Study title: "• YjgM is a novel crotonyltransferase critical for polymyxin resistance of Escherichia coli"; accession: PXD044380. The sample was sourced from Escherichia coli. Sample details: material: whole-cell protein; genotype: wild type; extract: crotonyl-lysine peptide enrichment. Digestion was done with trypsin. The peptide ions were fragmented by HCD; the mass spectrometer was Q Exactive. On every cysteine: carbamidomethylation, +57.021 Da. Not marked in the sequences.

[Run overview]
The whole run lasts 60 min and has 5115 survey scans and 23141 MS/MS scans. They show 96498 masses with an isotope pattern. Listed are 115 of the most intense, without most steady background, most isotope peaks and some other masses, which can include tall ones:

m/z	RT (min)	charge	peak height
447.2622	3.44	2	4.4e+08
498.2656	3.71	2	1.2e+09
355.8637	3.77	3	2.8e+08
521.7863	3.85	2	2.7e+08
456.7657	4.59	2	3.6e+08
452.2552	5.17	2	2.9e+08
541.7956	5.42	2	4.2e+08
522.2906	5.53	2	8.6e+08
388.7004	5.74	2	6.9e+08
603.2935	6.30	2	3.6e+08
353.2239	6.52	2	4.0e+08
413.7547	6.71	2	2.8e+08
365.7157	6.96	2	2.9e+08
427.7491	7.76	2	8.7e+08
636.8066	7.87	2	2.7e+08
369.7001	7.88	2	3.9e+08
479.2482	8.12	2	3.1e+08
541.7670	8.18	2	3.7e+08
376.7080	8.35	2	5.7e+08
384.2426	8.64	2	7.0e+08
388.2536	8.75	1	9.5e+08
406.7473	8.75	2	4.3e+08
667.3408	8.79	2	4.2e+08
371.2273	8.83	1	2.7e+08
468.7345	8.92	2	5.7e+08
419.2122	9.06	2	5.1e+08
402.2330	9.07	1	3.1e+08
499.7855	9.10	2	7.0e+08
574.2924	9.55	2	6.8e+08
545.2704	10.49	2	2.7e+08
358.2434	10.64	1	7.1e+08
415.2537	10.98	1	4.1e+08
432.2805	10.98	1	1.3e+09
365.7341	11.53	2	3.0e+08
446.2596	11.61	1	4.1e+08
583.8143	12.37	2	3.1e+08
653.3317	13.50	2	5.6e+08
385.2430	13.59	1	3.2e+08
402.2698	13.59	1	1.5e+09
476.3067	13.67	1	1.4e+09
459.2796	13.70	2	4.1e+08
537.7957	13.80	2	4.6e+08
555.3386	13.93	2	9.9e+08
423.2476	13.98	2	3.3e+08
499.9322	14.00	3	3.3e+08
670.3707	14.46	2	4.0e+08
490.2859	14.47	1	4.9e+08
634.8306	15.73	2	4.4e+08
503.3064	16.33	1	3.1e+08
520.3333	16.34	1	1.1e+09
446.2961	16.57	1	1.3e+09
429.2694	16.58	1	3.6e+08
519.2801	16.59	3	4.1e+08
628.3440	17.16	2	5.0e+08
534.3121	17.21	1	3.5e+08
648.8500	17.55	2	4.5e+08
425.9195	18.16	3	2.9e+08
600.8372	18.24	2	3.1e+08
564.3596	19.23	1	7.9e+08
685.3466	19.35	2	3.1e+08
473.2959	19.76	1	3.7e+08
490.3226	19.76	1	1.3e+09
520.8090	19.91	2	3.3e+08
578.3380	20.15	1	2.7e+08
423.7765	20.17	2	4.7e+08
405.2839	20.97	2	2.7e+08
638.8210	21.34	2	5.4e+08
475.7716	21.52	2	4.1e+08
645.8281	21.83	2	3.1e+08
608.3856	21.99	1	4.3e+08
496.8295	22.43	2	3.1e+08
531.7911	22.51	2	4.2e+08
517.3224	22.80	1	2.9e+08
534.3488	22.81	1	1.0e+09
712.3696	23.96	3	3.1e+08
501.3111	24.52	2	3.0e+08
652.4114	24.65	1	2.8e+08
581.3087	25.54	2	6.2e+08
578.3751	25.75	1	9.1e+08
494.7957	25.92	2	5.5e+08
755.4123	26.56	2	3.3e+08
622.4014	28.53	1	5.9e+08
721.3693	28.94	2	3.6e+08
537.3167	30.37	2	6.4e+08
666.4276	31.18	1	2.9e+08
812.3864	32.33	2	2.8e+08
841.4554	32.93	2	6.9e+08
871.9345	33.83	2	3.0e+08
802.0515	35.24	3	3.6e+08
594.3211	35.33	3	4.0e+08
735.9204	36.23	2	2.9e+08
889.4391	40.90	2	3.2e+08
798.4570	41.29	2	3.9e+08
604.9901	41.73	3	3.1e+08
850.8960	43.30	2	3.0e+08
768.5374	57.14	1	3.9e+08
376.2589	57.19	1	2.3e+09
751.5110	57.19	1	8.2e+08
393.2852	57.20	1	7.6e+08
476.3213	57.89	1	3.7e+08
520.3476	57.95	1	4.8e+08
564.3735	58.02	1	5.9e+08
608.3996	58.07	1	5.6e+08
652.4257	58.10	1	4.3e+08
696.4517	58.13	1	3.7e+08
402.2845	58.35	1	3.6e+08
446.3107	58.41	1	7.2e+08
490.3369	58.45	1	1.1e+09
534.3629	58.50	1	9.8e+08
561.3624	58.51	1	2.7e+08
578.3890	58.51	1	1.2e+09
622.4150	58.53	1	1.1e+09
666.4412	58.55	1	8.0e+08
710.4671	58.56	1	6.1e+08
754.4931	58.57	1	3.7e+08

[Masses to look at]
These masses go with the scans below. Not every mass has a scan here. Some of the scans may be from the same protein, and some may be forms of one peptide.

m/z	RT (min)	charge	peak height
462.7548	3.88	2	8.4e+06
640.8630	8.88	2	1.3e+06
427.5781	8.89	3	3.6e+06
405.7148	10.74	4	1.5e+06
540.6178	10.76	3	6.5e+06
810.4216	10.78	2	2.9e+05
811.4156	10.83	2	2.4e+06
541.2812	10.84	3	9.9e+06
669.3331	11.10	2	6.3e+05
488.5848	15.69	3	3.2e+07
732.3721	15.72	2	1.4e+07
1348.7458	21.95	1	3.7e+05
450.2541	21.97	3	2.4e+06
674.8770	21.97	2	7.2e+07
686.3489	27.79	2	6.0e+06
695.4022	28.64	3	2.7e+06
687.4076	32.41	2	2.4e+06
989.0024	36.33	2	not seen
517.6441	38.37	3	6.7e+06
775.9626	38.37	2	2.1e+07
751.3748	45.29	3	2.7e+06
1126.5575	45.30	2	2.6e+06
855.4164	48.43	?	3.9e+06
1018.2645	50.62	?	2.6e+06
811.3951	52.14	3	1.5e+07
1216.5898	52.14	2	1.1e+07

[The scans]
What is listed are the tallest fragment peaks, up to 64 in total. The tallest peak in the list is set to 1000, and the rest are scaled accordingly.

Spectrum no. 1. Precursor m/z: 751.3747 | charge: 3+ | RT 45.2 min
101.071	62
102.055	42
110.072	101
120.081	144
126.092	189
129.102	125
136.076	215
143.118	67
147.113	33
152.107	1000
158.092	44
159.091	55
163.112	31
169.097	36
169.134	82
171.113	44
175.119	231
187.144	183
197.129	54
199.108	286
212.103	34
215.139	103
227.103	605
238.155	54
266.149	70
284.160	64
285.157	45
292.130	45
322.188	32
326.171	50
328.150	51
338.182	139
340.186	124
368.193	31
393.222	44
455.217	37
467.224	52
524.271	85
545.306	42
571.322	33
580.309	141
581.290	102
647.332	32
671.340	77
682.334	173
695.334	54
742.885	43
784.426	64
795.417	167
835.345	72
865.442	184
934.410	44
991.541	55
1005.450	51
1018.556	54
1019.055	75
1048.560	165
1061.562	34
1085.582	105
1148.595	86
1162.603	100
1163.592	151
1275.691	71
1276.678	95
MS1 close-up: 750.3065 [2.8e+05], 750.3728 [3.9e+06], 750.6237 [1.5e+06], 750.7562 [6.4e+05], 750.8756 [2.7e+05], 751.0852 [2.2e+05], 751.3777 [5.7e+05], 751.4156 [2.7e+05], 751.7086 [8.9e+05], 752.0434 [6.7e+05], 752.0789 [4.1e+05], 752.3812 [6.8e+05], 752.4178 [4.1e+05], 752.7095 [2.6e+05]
Match: AGYAEDEVVAVSK[Crotonyl]LGDIEYR
How sure: 0.99
Source protein: Autonomous glycyl radical cofactor (grcA, P68067)
Explained peaks:
175.119  y1
136.076  imm(Y)
865.442  y7
580.309  y4
338.182  y2
1148.595  y9
835.345  b8
101.071  a2
695.334  y5
467.224  y3
1005.450  b10
292.130  b3
934.410  b9
158.092  y1-NH3
102.055  imm(E)
1061.562  y8

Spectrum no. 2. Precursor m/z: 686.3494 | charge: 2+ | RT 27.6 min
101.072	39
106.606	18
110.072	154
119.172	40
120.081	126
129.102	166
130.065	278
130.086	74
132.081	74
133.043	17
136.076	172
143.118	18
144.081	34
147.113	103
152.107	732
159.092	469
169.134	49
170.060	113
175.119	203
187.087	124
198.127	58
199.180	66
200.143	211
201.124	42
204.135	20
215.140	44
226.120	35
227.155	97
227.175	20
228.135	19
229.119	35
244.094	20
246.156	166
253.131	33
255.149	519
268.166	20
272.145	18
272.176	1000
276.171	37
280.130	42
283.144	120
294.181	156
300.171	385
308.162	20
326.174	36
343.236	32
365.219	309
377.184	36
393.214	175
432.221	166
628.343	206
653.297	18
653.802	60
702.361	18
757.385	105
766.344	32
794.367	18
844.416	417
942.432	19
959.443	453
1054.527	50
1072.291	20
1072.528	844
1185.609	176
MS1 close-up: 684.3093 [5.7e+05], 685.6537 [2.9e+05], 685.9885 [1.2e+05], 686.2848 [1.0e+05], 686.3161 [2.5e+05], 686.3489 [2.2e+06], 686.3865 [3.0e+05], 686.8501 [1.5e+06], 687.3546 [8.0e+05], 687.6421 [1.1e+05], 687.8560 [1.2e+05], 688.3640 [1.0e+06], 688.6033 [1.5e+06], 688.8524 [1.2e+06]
Match: WLLDSEK[Crotonyl]GEAR
How sure: 0.90
Source protein: Autonomous glycyl radical cofactor (grcA, P68067)
Explained peaks:
272.176  a2
1072.528  y9
159.092  imm(W)
959.443  y8
844.416  y7
300.171  b2
628.343  y5
175.119  y1
1185.609  y10
432.221  y4
246.156  y2
757.385  y6
199.180  int. LL-CO
1054.527  y9-H2O
201.124  int. LD-CO
326.174  int. EK[Crotonyl]
229.119  int. LD
227.175  int. LL
308.162  int. EK[Crotonyl]-H2O

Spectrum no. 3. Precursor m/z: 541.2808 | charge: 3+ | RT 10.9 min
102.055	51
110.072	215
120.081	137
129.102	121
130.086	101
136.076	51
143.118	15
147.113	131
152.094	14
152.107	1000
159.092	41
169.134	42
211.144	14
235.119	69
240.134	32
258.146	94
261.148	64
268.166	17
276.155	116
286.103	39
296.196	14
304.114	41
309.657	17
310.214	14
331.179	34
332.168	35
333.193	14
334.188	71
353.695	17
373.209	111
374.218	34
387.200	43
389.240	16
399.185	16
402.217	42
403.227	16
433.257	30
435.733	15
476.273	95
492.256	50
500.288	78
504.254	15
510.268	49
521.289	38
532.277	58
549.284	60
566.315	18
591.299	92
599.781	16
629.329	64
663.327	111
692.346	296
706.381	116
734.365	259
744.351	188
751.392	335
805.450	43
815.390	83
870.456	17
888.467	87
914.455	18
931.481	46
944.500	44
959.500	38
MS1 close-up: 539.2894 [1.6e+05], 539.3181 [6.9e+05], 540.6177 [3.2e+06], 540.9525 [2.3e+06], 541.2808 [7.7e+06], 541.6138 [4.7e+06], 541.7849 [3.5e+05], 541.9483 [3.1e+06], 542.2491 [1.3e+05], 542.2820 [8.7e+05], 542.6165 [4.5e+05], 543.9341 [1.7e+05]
Match: RETLEDAVK[Crotonyl]HPEK with an M+2 precursor
How sure: 0.90
Source protein: Autonomous glycyl radical cofactor (grcA, P68067)
Explained peaks:
110.072  imm(H)
744.351  b6
147.113  y1
129.102  y1-H2O
276.155  y2
706.381  y5
373.209  y3
130.086  y1-NH3
258.146  y2-H2O
815.390  b7
500.288  b4
629.329  b5
102.055  imm(E)
492.256  y4-H2O
510.268  y4
387.200  b3
805.450  y6
433.257  int. VK[Crotonyl]H
914.455  b8
353.695  y5²⁺
403.227  y6²⁺
399.185  b7-H2O²⁺

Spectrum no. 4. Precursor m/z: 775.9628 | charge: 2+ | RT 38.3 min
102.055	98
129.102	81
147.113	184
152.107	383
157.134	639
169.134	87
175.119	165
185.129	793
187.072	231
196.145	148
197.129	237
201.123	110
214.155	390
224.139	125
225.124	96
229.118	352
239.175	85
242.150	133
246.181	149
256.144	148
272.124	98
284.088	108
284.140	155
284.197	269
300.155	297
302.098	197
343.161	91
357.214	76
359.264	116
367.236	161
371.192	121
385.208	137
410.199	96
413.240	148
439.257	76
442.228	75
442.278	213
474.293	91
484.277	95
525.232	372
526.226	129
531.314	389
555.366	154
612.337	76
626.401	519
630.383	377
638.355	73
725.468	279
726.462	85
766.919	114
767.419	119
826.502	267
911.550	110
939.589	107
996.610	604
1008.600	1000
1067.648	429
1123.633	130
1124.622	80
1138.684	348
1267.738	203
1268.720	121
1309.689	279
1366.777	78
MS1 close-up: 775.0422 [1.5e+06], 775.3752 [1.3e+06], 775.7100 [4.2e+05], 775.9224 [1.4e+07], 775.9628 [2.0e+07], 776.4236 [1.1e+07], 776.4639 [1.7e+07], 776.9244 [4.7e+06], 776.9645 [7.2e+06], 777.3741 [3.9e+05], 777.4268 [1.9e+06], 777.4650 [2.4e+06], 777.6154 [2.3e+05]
Match: AIVEAAGLK[Crotonyl]VGDIVK
How sure: 0.99
Source protein: 2-iminobutanoate/2-iminopropanoate deaminase (ridA, P0AF93)
Explained peaks:
185.129  b2
157.134  a2
996.610  y9
1067.648  y10
531.314  y5
630.383  y6
1138.684  y11
300.155  int. VEA
284.197  b3
826.502  y7
1267.738  y12
147.113  y1
367.236  int. GLK[Crotonyl]
246.181  y2
413.240  b4
385.208  int. VGDI
242.150  int. AGL
371.192  int. VEAA
359.264  y3
939.589  y8
272.124  int. EAA
102.055  imm(E)
484.277  b5
474.293  y4
129.102  y1-H2O
612.337  b7

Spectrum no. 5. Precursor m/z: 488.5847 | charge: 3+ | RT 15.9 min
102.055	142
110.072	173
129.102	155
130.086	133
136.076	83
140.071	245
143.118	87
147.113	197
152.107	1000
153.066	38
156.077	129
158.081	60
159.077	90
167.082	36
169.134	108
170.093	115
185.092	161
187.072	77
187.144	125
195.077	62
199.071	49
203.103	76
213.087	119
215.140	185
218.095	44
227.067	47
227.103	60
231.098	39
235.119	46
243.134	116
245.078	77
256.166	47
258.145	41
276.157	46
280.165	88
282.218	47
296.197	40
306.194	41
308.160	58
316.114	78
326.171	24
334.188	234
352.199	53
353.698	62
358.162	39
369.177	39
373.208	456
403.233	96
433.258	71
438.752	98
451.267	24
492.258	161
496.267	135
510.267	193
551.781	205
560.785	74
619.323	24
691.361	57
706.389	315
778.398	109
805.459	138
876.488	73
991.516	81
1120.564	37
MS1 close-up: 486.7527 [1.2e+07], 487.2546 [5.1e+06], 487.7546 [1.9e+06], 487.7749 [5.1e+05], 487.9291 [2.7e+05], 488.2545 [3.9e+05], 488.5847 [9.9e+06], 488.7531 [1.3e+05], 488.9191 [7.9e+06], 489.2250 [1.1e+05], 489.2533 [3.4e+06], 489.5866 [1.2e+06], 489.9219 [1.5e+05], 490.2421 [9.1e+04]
Match: ETLEDAVK[Crotonyl]HPEK
How sure: 0.99
Source protein: Autonomous glycyl radical cofactor (grcA, P68067)
Explained peaks:
373.208  y3
706.389  y5
334.188  int. K[Crotonyl]H
551.781  y9-H2O²⁺
147.113  y1
510.267  y4
215.140  int. TL
110.072  imm(H)
492.258  y4-H2O
129.102  y1-H2O
102.055  a1
805.459  y6
496.267  y8²⁺
130.086  y1-NH3
187.144  int. TL-CO
213.087  b2-H2O
243.134  int. LE
438.752  y7²⁺
403.233  y6²⁺
159.077  int. DA-CO
991.516  y8
316.114  int. EDA
245.078  int. ED
187.072  int. DA
203.103  a2
560.785  y9²⁺
876.488  y7
433.258  int. VK[Crotonyl]H
353.698  y5²⁺
227.103  int. PE
227.067  int. ED-H2O
235.119  int. HP
276.157  y2
258.145  y2-H2O
306.194  int. K[Crotonyl]H-CO
296.197  int. VK[Crotonyl]
231.098  b2
358.162  int. LED
1120.564  y9
326.171  b3-H2O

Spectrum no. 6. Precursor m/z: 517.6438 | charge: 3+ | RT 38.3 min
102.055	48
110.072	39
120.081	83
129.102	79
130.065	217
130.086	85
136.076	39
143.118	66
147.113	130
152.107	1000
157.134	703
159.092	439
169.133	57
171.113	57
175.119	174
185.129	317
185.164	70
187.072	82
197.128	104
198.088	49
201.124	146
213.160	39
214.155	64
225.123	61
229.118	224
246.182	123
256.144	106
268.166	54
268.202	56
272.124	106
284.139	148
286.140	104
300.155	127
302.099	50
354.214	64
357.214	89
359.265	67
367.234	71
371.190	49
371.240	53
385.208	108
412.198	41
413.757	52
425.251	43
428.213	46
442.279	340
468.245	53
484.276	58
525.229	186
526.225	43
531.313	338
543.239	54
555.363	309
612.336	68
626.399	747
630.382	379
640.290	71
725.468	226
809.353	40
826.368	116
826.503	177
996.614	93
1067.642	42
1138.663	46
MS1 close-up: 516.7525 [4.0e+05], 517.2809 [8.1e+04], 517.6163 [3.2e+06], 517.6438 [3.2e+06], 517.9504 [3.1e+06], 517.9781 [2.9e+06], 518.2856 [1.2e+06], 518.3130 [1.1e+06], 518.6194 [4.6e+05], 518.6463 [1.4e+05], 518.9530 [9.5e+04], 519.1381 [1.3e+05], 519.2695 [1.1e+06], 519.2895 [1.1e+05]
Same neutral mass as scan 4, in a different charge state and at about the same time. The peaks in common include that scan's y1, y2, y3, y5, y6, y7, y9 and y10.
Match: AIVEAAGLK[Crotonyl]VGDIVK
How sure: 0.99
Source protein: 2-iminobutanoate/2-iminopropanoate deaminase (ridA, P0AF93)
Explained peaks:
157.134  a2
630.382  y6
531.313  y5
185.129  b2
826.503  y7
147.113  y1
300.155  int. VEA
246.182  y2
385.208  int. VGDI
272.124  int. EAA
286.140  int. GDI
996.614  y9
130.086  y1-NH3
129.102  y1-H2O
367.234  int. GLK[Crotonyl]
612.336  b7
359.265  y3
484.276  b5
468.245  int. K[Crotonyl]VGD
413.757  y7²⁺
371.190  int. VEAA
102.055  imm(E)
1067.642  y10

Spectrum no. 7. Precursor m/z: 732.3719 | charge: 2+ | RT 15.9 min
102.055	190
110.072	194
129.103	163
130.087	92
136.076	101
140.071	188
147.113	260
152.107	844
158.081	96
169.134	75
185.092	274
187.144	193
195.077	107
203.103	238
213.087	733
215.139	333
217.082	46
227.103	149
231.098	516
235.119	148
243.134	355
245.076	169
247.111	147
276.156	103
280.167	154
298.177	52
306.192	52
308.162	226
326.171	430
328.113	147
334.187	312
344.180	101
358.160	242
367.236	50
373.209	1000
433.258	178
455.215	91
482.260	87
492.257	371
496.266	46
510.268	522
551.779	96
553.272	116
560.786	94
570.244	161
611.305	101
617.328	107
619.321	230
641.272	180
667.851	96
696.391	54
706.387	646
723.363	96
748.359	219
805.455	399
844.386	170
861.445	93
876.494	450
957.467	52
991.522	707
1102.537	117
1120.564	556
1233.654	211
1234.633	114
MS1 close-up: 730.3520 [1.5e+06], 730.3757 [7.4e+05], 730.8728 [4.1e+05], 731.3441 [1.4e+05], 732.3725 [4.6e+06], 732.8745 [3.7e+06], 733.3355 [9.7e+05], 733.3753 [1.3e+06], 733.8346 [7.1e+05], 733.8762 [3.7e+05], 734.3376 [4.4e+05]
The same neutral mass as scan 5, at another charge and at about the same time. Recurring here: scan 5's y4, y5, y6, y7, y8, y8²⁺, y9 and y9²⁺.
Match: ETLEDAVK[Crotonyl]HPEK
How sure: 0.99
Source protein: Autonomous glycyl radical cofactor (grcA, P68067)
Explained peaks:
373.209  y3
213.087  b2-H2O
991.522  y8
706.387  y5
1120.564  y9
510.268  y4
231.098  b2
876.494  y7
326.171  b3-H2O
805.455  y6
492.257  y4-H2O
243.134  int. LE
215.139  int. TL
334.187  int. K[Crotonyl]H
147.113  y1
358.160  int. LED
203.103  a2
1233.654  y10
110.072  imm(H)
187.144  int. TL-CO
102.055  a1
433.258  int. VK[Crotonyl]H
245.076  int. ED
129.103  y1-H2O
570.244  b5-H2O
227.103  int. PE
235.119  int. HP
617.328  y10²⁺
276.156  y2
344.180  b3
723.363  precursor-H2O²⁺
667.851  y11²⁺
551.779  y9-H2O²⁺
560.786  y9²⁺
130.087  y1-NH3
455.215  b4-H2O
482.260  int. DAVK[Crotonyl]
306.192  int. K[Crotonyl]H-CO
367.236  int. AVK[Crotonyl]
496.266  y8²⁺
217.082  int. ED-CO

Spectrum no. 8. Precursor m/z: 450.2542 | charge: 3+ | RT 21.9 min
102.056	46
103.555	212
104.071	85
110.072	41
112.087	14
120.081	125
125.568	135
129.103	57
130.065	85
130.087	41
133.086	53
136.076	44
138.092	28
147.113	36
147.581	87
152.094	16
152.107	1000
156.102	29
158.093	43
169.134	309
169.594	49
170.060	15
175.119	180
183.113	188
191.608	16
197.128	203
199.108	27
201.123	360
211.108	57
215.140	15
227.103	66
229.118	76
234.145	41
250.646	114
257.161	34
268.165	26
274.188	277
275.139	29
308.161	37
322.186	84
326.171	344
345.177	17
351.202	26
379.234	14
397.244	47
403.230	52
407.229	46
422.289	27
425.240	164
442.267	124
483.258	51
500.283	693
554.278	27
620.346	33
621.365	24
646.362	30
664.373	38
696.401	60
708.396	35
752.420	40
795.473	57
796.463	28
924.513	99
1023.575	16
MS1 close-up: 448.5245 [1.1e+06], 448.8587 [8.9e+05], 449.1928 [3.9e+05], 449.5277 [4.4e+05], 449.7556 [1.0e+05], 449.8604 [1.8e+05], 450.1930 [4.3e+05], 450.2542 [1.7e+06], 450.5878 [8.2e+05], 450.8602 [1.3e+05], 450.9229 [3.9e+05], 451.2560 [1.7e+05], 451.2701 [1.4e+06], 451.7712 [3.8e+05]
Match: EVPVEVK[Crotonyl]PEVR
How sure: 0.99
Source protein: Autonomous glycyl radical cofactor (grcA, P68067)
Explained peaks:
500.283  y4
201.123  a2
326.171  b3
169.134  int. VP-CO
274.188  y2
197.128  int. VP
175.119  y1
425.240  b4
250.646  y4²⁺
924.513  y7
229.118  b2
227.103  int. PE
696.401  y5
211.108  b2-H2O
795.473  y6
403.230  y3
483.258  y4-NH3
397.244  a4
102.056  a1
407.229  b4-H2O
158.093  y1-NH3
308.161  b3-H2O
257.161  y2-NH3
199.108  int. PE-CO
554.278  b5
621.365  int. PVEVK[Crotonyl]
1023.575  y8
112.087  imm(R-NH3)

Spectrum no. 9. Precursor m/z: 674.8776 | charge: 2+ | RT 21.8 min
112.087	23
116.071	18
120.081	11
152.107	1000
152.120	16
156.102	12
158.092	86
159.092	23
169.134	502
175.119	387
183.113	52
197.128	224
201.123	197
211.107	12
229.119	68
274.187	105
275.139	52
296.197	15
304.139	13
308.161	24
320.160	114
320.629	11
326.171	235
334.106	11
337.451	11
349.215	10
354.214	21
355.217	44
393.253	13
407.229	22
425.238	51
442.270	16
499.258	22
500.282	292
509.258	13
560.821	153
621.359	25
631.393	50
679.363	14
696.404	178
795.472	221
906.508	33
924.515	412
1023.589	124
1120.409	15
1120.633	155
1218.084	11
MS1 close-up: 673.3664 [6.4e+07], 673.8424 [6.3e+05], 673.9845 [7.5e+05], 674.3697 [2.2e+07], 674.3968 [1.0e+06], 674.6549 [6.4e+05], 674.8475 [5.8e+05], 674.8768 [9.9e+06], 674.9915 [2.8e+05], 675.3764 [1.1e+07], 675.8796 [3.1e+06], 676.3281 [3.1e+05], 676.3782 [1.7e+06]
The same neutral mass as scan 8, in a different charge state and at about the same time. Recurring here: that scan's b4, y1, y2, y4, y5, y6, y7 and y8.
Match: EVPVEVK[Crotonyl]PEVR
How sure: 0.99
Source protein: Autonomous glycyl radical cofactor (grcA, P68067)
Explained peaks:
169.134  int. VP-CO
924.515  y7
175.119  y1
500.282  y4
326.171  b3
197.128  int. VP
795.472  y6
201.123  a2
696.404  y5
1120.633  y9
560.821  y9²⁺
1023.589  y8
274.187  y2
158.092  y1-NH3
229.119  b2
425.238  b4
906.508  y7-H2O
621.359  int. PVEVK[Crotonyl]
308.161  b3-H2O
112.087  imm(R-NH3)
407.229  b4-H2O
296.197  int. VK[Crotonyl]
211.107  b2-H2O

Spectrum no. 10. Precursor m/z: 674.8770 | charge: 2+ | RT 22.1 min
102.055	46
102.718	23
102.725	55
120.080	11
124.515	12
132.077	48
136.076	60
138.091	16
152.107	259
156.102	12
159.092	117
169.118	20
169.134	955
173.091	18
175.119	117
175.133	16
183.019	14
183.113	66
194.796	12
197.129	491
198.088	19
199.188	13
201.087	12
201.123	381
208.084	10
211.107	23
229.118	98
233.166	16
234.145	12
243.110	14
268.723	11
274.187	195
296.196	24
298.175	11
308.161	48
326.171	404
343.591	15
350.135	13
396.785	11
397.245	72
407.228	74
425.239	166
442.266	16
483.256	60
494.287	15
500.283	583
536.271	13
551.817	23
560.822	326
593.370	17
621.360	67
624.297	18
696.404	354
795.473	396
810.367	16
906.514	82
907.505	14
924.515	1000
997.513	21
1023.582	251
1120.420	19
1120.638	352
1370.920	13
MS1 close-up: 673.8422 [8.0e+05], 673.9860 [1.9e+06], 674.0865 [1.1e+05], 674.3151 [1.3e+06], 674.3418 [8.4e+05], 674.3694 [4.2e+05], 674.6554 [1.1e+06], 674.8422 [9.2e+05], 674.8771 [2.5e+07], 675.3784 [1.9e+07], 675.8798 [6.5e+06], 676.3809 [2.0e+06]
The same precursor as scan 9 and at about the same time. Shared peaks include scan 9's y2, y4, y5, y6, y7, y8, y9 and y9²⁺.
Match: EVPVEVK[Crotonyl]PEVR
How sure: 0.99
Source protein: Autonomous glycyl radical cofactor (grcA, P68067)
Explained peaks:
924.515  y7
169.134  int. VP-CO
500.283  y4
197.129  int. VP
326.171  b3
795.473  y6
201.123  a2
696.404  y5
1120.638  y9
560.822  y9²⁺
1023.582  y8
274.187  y2
425.239  b4
175.119  y1
229.118  b2
407.228  b4-H2O
397.245  a4
621.360  int. PVEVK[Crotonyl]
483.256  y4-NH3
308.161  b3-H2O
102.055  a1
296.196  int. VK[Crotonyl]
211.107  b2-H2O
551.817  y9-H2O²⁺
536.271  b5-H2O
298.175  a3

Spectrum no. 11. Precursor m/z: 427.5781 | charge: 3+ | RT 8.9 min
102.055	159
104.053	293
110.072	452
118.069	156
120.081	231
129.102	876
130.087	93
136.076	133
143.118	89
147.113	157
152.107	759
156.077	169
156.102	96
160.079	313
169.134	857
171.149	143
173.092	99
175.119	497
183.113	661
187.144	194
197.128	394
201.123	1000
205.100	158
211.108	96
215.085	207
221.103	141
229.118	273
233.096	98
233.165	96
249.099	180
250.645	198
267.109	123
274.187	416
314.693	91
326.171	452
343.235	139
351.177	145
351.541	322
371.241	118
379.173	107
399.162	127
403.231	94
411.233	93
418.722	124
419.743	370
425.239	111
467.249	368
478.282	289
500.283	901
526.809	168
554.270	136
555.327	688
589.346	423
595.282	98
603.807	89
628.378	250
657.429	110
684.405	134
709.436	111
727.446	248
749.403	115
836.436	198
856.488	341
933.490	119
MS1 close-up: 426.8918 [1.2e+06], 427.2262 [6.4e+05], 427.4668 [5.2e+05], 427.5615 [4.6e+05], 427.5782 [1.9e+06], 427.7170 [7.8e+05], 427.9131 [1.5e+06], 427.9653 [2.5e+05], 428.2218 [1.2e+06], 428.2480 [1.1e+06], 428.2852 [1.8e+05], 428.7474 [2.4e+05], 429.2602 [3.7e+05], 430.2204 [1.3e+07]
Relative to scan 10, the neutral mass is about 68.03 Da lighter. Recurring here: scan 10's b2, b3, b4, y1, y2 and y4. Shifted by that mass, divided by the ion's charge: that scan's y5 to 628.378, y6 to 727.446, y7 to 856.488, y9²⁺ to 526.809.
Match: EVPVEVKPEVR
How sure: 0.99
Source protein: Autonomous glycyl radical cofactor (grcA, P68067)
Explained peaks:
201.123  a2
500.283  y4
175.119  y1
326.171  b3
274.187  y2
419.743  y7-H2O²⁺
856.488  y7
351.541  y9³⁺
478.282  y8²⁺
229.118  b2
628.378  y5
727.446  y6
250.645  y4²⁺
526.809  y9²⁺
102.055  a1
709.436  y6-H2O
425.239  b4
211.108  b2-H2O
403.231  y3
314.693  y5²⁺

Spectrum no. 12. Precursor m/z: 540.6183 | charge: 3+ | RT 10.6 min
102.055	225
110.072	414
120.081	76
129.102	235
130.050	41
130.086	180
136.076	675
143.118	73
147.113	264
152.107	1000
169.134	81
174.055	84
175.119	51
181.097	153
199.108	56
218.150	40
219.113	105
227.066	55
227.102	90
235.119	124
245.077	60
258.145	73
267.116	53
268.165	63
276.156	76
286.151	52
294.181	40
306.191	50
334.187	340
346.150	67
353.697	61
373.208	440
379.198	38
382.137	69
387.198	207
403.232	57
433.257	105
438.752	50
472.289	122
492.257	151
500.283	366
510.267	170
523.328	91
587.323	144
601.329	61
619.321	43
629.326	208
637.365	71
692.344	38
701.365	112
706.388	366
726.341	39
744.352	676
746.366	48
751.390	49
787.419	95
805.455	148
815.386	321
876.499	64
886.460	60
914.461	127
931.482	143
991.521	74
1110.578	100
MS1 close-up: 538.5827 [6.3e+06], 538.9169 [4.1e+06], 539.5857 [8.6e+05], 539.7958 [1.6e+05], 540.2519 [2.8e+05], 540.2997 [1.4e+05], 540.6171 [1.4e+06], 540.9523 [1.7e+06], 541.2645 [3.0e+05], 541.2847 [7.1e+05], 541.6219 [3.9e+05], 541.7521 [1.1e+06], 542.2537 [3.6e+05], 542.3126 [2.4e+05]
Relative to scan 5, the neutral mass is about 156.10 Da heavier. Recurring here: that scan's y4, y5, y5²⁺, y6, y6²⁺, y7, y7²⁺ and y8. Moved by the same mass: that scan's b2 to 387.198 (b3 here).
Match: RETLEDAVK[Crotonyl]HPEK
How sure: 0.99
Source protein: Autonomous glycyl radical cofactor (grcA, P68067)
Explained peaks:
744.352  b6
373.208  y3
110.072  imm(H)
706.388  y5
500.283  b4
334.187  int. K[Crotonyl]H
815.386  b7
147.113  y1
129.102  y1-H2O
102.055  imm(E)
629.326  b5
387.198  b3
130.086  y1-NH3
510.267  y4
492.257  y4-H2O
805.455  y6
914.461  b8
235.119  int. HP
472.289  a4
433.257  int. VK[Crotonyl]H
1110.578  b9
227.102  int. PE
276.156  y2
991.521  y8
258.145  y2-H2O
876.499  y7
353.697  y5²⁺
601.329  a5
245.077  int. ED
886.460  a8
403.232  y6²⁺
199.108  int. PE-CO
227.066  int. ED-H2O
286.151  b2
438.752  y7²⁺
306.191  int. K[Crotonyl]H-CO
726.341  b6-H2O

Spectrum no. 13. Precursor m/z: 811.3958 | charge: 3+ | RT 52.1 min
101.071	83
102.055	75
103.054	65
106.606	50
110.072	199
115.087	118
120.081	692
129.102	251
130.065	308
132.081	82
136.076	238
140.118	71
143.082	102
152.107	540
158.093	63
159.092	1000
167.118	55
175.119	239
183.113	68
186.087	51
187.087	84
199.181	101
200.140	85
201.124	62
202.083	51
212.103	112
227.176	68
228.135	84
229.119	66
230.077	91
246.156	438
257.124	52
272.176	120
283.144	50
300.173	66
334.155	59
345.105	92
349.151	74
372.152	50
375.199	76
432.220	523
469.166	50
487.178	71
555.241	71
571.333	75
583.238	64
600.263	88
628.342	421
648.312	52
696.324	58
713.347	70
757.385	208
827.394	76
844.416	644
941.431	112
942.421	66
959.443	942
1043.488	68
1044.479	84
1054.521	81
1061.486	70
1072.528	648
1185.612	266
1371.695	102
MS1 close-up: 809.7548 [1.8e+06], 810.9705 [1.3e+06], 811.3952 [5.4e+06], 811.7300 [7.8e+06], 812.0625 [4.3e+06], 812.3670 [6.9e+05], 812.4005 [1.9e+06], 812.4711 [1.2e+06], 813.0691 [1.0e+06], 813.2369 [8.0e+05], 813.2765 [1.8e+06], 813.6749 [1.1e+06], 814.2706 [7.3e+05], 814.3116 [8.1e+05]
Relative to scan 2, this peptide measures about 1060.48 Da heavier. The peaks in common include that scan's y2, y4, y5, y6, y7, y8, y9 and y10.
Match: AANDDLLNSFWLLDSEK[Crotonyl]GEAR
How sure: 0.99
Source protein: Autonomous glycyl radical cofactor (grcA, P68067)
Explained peaks:
159.092  imm(W)
959.443  y8
120.081  imm(F)
1072.528  y9
844.416  y7
432.220  y4
246.156  y2
628.342  y5
1185.612  y10
175.119  y1
757.385  y6
272.176  int. WL-CO
115.087  a2
941.431  y8-H2O
143.082  b2
1371.695  y11
199.181  int. LL-CO
345.105  int. NDD
230.077  int. ND
600.263  b6
200.140  int. LN-CO
228.135  int. LN
1054.521  y9-H2O
375.199  y3
827.394  b8
102.055  imm(E)
349.151  int. NSF
487.178  b5
1061.486  b10
713.347  b7
227.176  int. LL
1043.488  b10-H2O
300.173  int. WL
229.119  int. DL
942.421  y8-NH3
583.238  b6-NH3
158.093  y1-NH3
201.124  int. DL-CO
334.155  int. FW
696.324  b7-NH3
257.124  b3
202.083  int. NS
186.087  int. AN
372.152  b4
469.166  b5-H2O

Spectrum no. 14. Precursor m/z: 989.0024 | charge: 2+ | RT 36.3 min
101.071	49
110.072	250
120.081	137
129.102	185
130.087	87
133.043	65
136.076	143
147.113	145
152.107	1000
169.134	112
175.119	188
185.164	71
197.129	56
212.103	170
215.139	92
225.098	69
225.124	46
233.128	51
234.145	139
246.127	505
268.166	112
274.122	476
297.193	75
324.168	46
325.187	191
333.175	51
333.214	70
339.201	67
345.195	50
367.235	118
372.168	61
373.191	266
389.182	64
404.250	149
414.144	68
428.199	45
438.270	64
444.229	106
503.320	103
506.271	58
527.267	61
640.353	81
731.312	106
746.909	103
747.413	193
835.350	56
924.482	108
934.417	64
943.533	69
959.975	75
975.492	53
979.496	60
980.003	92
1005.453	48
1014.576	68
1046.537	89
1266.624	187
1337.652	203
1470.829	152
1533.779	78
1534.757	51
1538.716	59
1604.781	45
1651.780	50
Match: CIVAK[Crotonyl]AGYAEDEVVAVSK
How sure: 0.99
Source protein: Autonomous glycyl radical cofactor (grcA, P68067)
Explained peaks:
246.127  a2
274.122  b2
373.191  b3
1337.652  y13
325.187  int. K[Crotonyl]AG
1266.624  y12
129.102  y1-H2O
404.250  y4
147.113  y1
136.076  imm(Y)
234.145  y2
367.235  int. VAK[Crotonyl]
444.229  b4
503.320  y5
980.003  precursor-H2O²⁺
1046.537  y10
130.087  y1-NH3
640.353  b5
1533.779  y14
333.214  y3
339.201  int. AK[Crotonyl]A
133.043  a1
438.270  int. VAK[Crotonyl]A
975.492  y9
345.195  a3

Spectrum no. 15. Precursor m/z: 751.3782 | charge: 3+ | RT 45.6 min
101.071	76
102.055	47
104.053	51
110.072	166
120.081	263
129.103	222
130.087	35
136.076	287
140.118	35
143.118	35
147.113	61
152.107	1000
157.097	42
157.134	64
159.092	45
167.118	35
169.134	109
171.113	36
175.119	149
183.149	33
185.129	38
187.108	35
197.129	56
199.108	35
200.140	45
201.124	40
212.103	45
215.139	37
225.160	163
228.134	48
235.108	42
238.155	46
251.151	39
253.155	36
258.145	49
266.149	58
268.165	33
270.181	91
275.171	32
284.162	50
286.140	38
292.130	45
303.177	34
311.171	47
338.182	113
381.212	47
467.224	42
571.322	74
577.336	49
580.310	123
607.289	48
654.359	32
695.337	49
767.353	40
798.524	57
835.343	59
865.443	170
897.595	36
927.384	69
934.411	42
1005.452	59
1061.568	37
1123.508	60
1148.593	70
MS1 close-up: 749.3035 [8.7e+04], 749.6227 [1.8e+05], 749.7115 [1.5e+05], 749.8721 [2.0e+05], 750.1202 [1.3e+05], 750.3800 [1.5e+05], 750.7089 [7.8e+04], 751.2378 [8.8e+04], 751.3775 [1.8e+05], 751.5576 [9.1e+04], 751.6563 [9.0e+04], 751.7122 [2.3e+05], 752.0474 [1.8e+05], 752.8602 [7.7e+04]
The same precursor as scan 1 and at about the same time. The peaks in common include scan 1's y1, y2, y3, y4, y5, y7, y8 and y9.
Match: AGYAEDEVVAVSK[Crotonyl]LGDIEYR
How sure: 0.99
Source protein: Autonomous glycyl radical cofactor (grcA, P68067)
Explained peaks:
136.076  imm(Y)
865.443  y7
175.119  y1
580.310  y4
338.182  y2
270.181  int. VVA
101.071  a2
1148.593  y9
835.343  b8
1005.452  b10
695.337  y5
258.145  int. AVS
102.055  imm(E)
292.130  b3
934.411  b9
467.224  y3
286.140  int. LGD
1061.568  y8

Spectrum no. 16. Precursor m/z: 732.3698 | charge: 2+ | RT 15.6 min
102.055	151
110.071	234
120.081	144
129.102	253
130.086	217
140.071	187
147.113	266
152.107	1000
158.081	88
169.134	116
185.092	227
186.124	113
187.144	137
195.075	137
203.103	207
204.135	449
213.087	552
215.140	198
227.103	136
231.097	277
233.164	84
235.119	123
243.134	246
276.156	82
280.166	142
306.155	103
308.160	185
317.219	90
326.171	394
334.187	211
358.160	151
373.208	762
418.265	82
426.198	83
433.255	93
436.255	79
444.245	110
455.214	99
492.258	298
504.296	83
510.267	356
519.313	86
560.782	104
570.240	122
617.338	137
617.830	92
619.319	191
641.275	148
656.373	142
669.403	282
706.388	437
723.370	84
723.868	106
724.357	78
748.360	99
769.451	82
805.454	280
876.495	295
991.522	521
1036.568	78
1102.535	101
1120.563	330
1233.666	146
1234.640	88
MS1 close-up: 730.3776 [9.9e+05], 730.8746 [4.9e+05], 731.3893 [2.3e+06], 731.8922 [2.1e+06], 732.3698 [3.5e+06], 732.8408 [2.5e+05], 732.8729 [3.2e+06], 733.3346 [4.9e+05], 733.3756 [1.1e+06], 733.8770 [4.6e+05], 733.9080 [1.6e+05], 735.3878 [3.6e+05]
Same precursor as scan 7 and at about the same time. Shared peaks include scan 7's y3, y4, y5, y6, y7, y8, y9 and y9²⁺.
Match: ETLEDAVK[Crotonyl]HPEK
How sure: 0.99
Source protein: Autonomous glycyl radical cofactor (grcA, P68067)
Explained peaks:
373.208  y3
213.087  b2-H2O
991.522  y8
706.388  y5
326.171  b3-H2O
510.267  y4
1120.563  y9
492.258  y4-H2O
876.495  y7
805.454  y6
231.097  b2
147.113  y1
129.102  y1-H2O
243.134  int. LE
110.071  imm(H)
130.086  y1-NH3
334.187  int. K[Crotonyl]H
203.103  a2
215.140  int. TL
102.055  a1
358.160  int. LED
641.275  b6-H2O
187.144  int. TL-CO
227.103  int. PE
235.119  int. HP
570.240  b5-H2O
723.868  precursor-H2O²⁺ isotope
560.782  y9²⁺
455.214  b4-H2O
433.255  int. VK[Crotonyl]H
723.370  precursor-H2O²⁺
504.296  int. AVK[Crotonyl]H
276.156  y2

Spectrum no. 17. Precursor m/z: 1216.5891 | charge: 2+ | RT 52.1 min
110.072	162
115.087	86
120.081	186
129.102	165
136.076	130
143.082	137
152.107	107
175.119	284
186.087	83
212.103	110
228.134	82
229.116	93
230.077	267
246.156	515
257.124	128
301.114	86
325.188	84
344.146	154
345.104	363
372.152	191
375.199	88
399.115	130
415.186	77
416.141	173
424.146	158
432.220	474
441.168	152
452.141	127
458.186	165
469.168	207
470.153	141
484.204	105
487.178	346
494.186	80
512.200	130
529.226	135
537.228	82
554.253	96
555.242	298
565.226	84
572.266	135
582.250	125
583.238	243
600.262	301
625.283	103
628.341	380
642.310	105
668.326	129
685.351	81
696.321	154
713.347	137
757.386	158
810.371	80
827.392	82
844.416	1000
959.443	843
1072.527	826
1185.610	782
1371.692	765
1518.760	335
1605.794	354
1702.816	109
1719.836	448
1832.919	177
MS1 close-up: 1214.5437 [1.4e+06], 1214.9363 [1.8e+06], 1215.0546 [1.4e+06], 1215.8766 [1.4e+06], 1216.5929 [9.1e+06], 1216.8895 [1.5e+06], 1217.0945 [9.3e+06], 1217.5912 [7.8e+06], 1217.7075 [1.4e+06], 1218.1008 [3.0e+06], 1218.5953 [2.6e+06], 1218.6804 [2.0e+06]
The same neutral mass as scan 13, at another charge and at about the same time. The peaks in common include that scan's y4, y5, y6, y7, y8, y9, y10 and y11.
Match: AANDDLLNSFWLLDSEK[Crotonyl]GEAR
How sure: 0.99
Source protein: Autonomous glycyl radical cofactor (grcA, P68067)
Explained peaks:
844.416  y7
959.443  y8
1072.527  y9
1185.610  y10
1371.692  y11
246.156  y2
432.220  y4
1719.836  y14
628.341  y5
345.104  int. NDD
1605.794  y13
487.178  b5
1518.760  y12
600.262  b6
175.119  y1
230.077  int. ND
583.238  b6-NH3
469.168  b5-H2O
372.152  b4
120.081  imm(F)
1832.919  y15
416.141  int. ANDD
458.186  int. NDDL
757.386  y6
344.146  int. DDL
696.321  b7-NH3
470.153  b5-NH3
143.082  b2
713.347  b7
572.266  a6
257.124  b3
582.250  b6-H2O
1702.816  y14-NH3
375.199  y3
115.087  a2
301.114  int. AND
186.087  int. AN
827.392  b8
228.134  int. LN
685.351  a7
810.371  b8-NH3

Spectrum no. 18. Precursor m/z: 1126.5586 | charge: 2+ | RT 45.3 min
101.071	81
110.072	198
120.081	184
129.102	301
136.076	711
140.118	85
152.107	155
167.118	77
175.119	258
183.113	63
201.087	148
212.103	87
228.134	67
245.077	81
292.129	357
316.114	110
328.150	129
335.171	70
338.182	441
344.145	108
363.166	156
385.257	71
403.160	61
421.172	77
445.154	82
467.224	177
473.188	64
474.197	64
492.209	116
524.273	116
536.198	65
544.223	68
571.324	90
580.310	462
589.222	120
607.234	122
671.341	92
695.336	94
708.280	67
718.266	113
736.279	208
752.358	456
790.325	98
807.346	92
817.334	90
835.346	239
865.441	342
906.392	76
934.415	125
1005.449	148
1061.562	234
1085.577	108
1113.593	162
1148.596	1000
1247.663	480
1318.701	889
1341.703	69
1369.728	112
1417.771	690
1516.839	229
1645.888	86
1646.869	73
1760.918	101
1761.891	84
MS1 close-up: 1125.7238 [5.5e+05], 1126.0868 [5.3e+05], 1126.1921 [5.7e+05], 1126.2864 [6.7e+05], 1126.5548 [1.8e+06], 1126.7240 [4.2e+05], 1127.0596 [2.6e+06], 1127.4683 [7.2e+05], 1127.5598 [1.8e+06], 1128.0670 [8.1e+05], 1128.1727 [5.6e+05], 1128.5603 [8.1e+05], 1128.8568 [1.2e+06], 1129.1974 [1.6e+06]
Same neutral mass as scan 1, at another charge and at about the same time. The peaks in common include scan 1's y1, y2, y3, y4, y5, y7, y8 and y9.
Match: AGYAEDEVVAVSK[Crotonyl]LGDIEYR
How sure: 0.99
Source protein: Autonomous glycyl radical cofactor (grcA, P68067)
Explained peaks:
1148.596  y9
1318.701  y11
136.076  imm(Y)
1417.771  y12
1247.663  y10
580.310  y4
752.358  y6
338.182  y2
292.129  b3
865.441  y7
175.119  y1
835.346  b8
1061.562  y8
1516.839  y13
736.279  b7
467.224  y3
363.166  b4
1005.449  b10
201.087  int. AE
934.415  b9
607.234  b6
589.222  b6-H2O
492.209  b5
718.266  b7-H2O
316.114  int. AED
344.145  int. DEV
1760.918  y15
695.336  y5
807.346  a8
817.334  b8-H2O
1645.888  y14
445.154  int. AEDE
245.077  int. ED
101.071  a2
421.172  int. GYAE
335.171  a4
708.280  a7
473.188  int. EDEV
474.197  b5-H2O

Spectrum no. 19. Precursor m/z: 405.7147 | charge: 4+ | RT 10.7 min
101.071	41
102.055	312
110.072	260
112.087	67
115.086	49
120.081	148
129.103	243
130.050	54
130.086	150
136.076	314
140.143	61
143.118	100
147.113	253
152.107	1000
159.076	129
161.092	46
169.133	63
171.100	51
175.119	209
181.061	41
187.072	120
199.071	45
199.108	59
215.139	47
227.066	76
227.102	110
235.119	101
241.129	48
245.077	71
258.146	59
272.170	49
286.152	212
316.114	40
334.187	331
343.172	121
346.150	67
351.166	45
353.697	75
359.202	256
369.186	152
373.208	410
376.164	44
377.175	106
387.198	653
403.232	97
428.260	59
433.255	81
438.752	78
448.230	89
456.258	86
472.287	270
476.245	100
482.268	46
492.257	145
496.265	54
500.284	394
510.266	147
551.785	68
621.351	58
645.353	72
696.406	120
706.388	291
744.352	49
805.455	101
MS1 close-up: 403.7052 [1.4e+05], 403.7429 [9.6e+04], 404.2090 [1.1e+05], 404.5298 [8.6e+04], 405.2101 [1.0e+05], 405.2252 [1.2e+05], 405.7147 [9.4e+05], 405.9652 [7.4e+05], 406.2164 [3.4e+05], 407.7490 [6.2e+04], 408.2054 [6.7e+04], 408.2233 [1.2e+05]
The same neutral mass as scan 12, in a different charge state and at about the same time. Shared peaks include that scan's y1, y3, y4, y5, y5²⁺, y6, y6²⁺ and y7²⁺.
Match: RETLEDAVK[Crotonyl]HPEK
How sure: 0.99
Source protein: Autonomous glycyl radical cofactor (grcA, P68067)
Explained peaks:
387.198  b3
373.208  y3
500.284  b4
334.187  int. K[Crotonyl]H
102.055  imm(E)
706.388  y5
472.287  a4
110.072  imm(H)
359.202  a3
147.113  y1
129.103  y1-H2O
286.152  b2
369.186  b3-H2O
130.086  y1-NH3
510.266  y4
492.257  y4-H2O
159.076  int. DA-CO
187.072  int. DA
227.102  int. PE
235.119  int. HP
805.455  y6
403.232  y6²⁺
433.255  int. VK[Crotonyl]H
438.752  y7²⁺
227.066  int. ED-H2O
353.697  y5²⁺
245.077  int. ED
551.785  y9-H2O²⁺
112.087  imm(R-NH3)
199.108  int. PE-CO
258.146  y2-H2O
496.265  y8²⁺
744.352  b6
215.139  int. TL
482.268  b4-H2O
316.114  int. EDA

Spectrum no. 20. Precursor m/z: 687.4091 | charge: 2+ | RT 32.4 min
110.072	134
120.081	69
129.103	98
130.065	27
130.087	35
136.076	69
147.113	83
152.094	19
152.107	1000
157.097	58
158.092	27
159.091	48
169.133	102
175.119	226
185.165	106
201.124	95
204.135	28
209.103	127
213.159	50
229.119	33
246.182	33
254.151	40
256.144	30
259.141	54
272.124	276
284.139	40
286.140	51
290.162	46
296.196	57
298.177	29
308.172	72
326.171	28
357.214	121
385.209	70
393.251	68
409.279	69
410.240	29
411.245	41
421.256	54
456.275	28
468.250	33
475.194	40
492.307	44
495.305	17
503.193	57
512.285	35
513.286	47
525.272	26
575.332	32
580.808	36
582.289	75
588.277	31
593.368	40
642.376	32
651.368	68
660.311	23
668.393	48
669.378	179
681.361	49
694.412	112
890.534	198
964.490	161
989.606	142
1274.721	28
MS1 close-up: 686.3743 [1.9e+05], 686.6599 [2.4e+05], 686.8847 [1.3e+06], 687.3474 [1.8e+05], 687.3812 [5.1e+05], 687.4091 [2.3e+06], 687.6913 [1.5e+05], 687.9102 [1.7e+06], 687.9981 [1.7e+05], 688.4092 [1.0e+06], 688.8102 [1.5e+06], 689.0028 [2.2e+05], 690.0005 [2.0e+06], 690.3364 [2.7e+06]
Match: VGDIVK[Crotonyl]TTVFVK
How sure: 0.99
Source protein: 2-iminobutanoate/2-iminopropanoate deaminase (ridA, P0AF93)
Explained peaks:
272.124  b3
890.534  y7
989.606  y8
357.214  a4
694.412  y6
129.103  a2
147.113  y1
385.209  b4
120.081  imm(F)
409.279  int. IVK[Crotonyl]
393.251  y3
157.097  b2
286.140  int. GDI
593.368  y5
130.087  y1-NH3
246.182  y2
495.305  y8²⁺

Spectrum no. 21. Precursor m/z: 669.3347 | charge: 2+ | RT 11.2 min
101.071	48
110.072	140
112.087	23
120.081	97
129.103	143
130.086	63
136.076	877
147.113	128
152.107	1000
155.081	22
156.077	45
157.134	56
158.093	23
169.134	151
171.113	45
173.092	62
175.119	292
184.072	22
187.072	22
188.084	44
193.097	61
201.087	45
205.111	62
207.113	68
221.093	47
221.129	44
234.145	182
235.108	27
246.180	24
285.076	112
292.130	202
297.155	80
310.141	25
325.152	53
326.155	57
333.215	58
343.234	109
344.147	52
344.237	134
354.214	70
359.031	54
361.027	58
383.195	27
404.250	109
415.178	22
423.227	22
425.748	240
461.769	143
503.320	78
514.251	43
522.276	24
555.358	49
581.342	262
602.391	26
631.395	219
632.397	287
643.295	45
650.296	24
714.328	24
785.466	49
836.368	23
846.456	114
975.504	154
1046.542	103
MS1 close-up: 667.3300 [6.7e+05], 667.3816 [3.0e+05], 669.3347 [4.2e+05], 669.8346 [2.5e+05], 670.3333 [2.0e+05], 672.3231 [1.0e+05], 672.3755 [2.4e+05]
Compared with scan 14, this peptide measures about 639.34 Da lighter. Recurring here: that scan's y1, y2, y3, y4, y5, y9 and y10.
Match: AGYAEDEVVAVSK
How sure: 0.99
Source protein: Autonomous glycyl radical cofactor (grcA, P68067)
Explained peaks:
136.076  imm(Y)
292.130  b3
234.145  y2
975.504  y9
129.103  y1-H2O
147.113  y1
846.456  y8
404.250  y4
1046.542  y10
503.320  y5
130.086  y1-NH3
333.215  y3
344.147  int. DEV
101.071  a2
602.391  y6

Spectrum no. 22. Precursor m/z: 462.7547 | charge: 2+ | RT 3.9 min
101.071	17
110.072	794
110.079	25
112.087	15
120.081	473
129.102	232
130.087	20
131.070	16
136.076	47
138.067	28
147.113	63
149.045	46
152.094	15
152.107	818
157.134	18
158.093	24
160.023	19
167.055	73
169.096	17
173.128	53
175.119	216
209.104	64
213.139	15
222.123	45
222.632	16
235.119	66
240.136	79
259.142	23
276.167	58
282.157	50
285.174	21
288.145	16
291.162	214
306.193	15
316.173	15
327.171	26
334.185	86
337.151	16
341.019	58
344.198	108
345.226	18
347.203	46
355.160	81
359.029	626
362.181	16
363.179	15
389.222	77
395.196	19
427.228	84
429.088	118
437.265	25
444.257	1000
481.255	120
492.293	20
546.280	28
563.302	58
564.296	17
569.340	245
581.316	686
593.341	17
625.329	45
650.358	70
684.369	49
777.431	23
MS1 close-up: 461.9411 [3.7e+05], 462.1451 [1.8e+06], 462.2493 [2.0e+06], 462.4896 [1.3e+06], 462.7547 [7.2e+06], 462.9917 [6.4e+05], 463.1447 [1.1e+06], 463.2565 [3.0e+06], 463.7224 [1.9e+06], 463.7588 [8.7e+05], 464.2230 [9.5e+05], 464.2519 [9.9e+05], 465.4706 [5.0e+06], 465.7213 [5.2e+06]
Match: FK[Crotonyl]HPATR
How sure: 0.99
Source protein: Ribosomal RNA small subunit methyltransferase H (rsmH, P60391)
Explained peaks:
444.257  y4
110.072  imm(H)
581.316  y5
120.081  imm(F)
175.119  y1
291.162  y5²⁺
481.255  b3
344.198  b2
334.185  int. K[Crotonyl]H
427.228  y4-NH3
389.222  y6²⁺
235.119  int. HP
276.167  y2
563.302  y5-H2O
282.157  y5-H2O²⁺
347.203  y3
327.171  b2-NH3
158.093  y1-NH3
777.431  y6
259.142  y2-NH3
169.096  int. PA
222.632  y4²⁺
306.193  int. K[Crotonyl]H-CO
316.173  b5-H2O²⁺
112.087  imm(R-NH3)

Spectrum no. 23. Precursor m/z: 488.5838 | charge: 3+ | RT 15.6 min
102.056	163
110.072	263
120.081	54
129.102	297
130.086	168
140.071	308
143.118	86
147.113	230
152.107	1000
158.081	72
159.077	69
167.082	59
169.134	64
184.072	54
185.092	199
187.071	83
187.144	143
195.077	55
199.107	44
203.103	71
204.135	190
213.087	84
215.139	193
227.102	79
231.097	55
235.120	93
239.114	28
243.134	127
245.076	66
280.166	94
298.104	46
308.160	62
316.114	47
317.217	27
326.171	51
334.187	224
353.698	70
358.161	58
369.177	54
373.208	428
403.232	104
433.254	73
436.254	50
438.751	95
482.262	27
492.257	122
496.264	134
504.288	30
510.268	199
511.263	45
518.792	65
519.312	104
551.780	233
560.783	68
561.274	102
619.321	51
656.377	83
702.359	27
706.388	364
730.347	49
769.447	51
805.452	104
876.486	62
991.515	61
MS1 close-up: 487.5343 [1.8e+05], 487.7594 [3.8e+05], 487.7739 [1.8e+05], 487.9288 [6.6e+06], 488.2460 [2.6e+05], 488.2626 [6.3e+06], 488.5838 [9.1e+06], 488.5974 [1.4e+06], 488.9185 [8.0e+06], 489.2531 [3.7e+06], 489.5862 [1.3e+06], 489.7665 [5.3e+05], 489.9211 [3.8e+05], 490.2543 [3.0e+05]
The same neutral mass as scan 7, at another charge and at about the same time. Recurring here: scan 7's y3, y4, y5, y6, y7, y8, y8²⁺ and y9²⁺.
Match: ETLEDAVK[Crotonyl]HPEK
How sure: 0.99
Source protein: Autonomous glycyl radical cofactor (grcA, P68067)
Explained peaks:
373.208  y3
706.388  y5
129.102  y1-H2O
110.072  imm(H)
551.780  y9-H2O²⁺
147.113  y1
510.268  y4
130.086  y1-NH3
102.056  a1
496.264  y8²⁺
492.257  y4-H2O
403.232  y6²⁺
805.452  y6
438.751  y7²⁺
213.087  b2-H2O
433.254  int. VK[Crotonyl]H
203.103  a2
353.698  y5²⁺
560.783  y9²⁺
876.486  y7
991.515  y8
358.161  int. LED
231.097  b2
326.171  b3-H2O
316.114  int. EDA
298.104  int. EDA-H2O
482.262  int. DAVK[Crotonyl]

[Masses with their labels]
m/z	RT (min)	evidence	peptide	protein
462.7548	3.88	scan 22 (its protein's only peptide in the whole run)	FK[Crotonyl]HPATR	rsmH (rests on one peptide)
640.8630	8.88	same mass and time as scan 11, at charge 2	EVPVEVKPEVR	grcA
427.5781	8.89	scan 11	EVPVEVKPEVR	grcA
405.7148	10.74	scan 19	RETLEDAVK[Crotonyl]HPEK	grcA
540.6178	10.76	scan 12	RETLEDAVK[Crotonyl]HPEK	grcA
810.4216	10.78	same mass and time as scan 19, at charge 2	RETLEDAVK[Crotonyl]HPEK	grcA
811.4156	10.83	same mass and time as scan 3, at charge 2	RETLEDAVK[Crotonyl]HPEK with an M+2 precursor	grcA
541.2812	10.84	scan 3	RETLEDAVK[Crotonyl]HPEK with an M+2 precursor	grcA
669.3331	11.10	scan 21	AGYAEDEVVAVSK	grcA
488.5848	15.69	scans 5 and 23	ETLEDAVK[Crotonyl]HPEK	grcA
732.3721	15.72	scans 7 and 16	ETLEDAVK[Crotonyl]HPEK	grcA
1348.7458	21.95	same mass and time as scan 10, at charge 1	EVPVEVK[Crotonyl]PEVR	grcA
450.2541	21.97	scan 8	EVPVEVK[Crotonyl]PEVR	grcA
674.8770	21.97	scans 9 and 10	EVPVEVK[Crotonyl]PEVR	grcA
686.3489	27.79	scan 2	WLLDSEK[Crotonyl]GEAR	grcA
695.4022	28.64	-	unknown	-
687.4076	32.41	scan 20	VGDIVK[Crotonyl]TTVFVK	ridA
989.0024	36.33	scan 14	CIVAK[Crotonyl]AGYAEDEVVAVSK	grcA
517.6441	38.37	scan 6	AIVEAAGLK[Crotonyl]VGDIVK	ridA
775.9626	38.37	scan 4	AIVEAAGLK[Crotonyl]VGDIVK	ridA
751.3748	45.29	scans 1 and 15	AGYAEDEVVAVSK[Crotonyl]LGDIEYR	grcA
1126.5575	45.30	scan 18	AGYAEDEVVAVSK[Crotonyl]LGDIEYR	grcA
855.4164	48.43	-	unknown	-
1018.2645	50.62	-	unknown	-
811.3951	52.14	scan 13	AANDDLLNSFWLLDSEK[Crotonyl]GEAR	grcA
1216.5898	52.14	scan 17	AANDDLLNSFWLLDSEK[Crotonyl]GEAR	grcA

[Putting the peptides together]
- Scans 1, 2, 3, 5, 7, 8, 9, 10, 11, 12, 13, 14, 15, 16, 17, 18, 19, 21 and 23: 8 peptides of Autonomous glycyl radical cofactor (grcA, P68067). These scans cover residues 10-66 and 80-92 of its 127 residues.
- Scans 4, 6 and 20: 2 peptides of 2-iminobutanoate/2-iminopropanoate deaminase (ridA, P0AF93). These scans cover residues 59-79 of its 128 residues.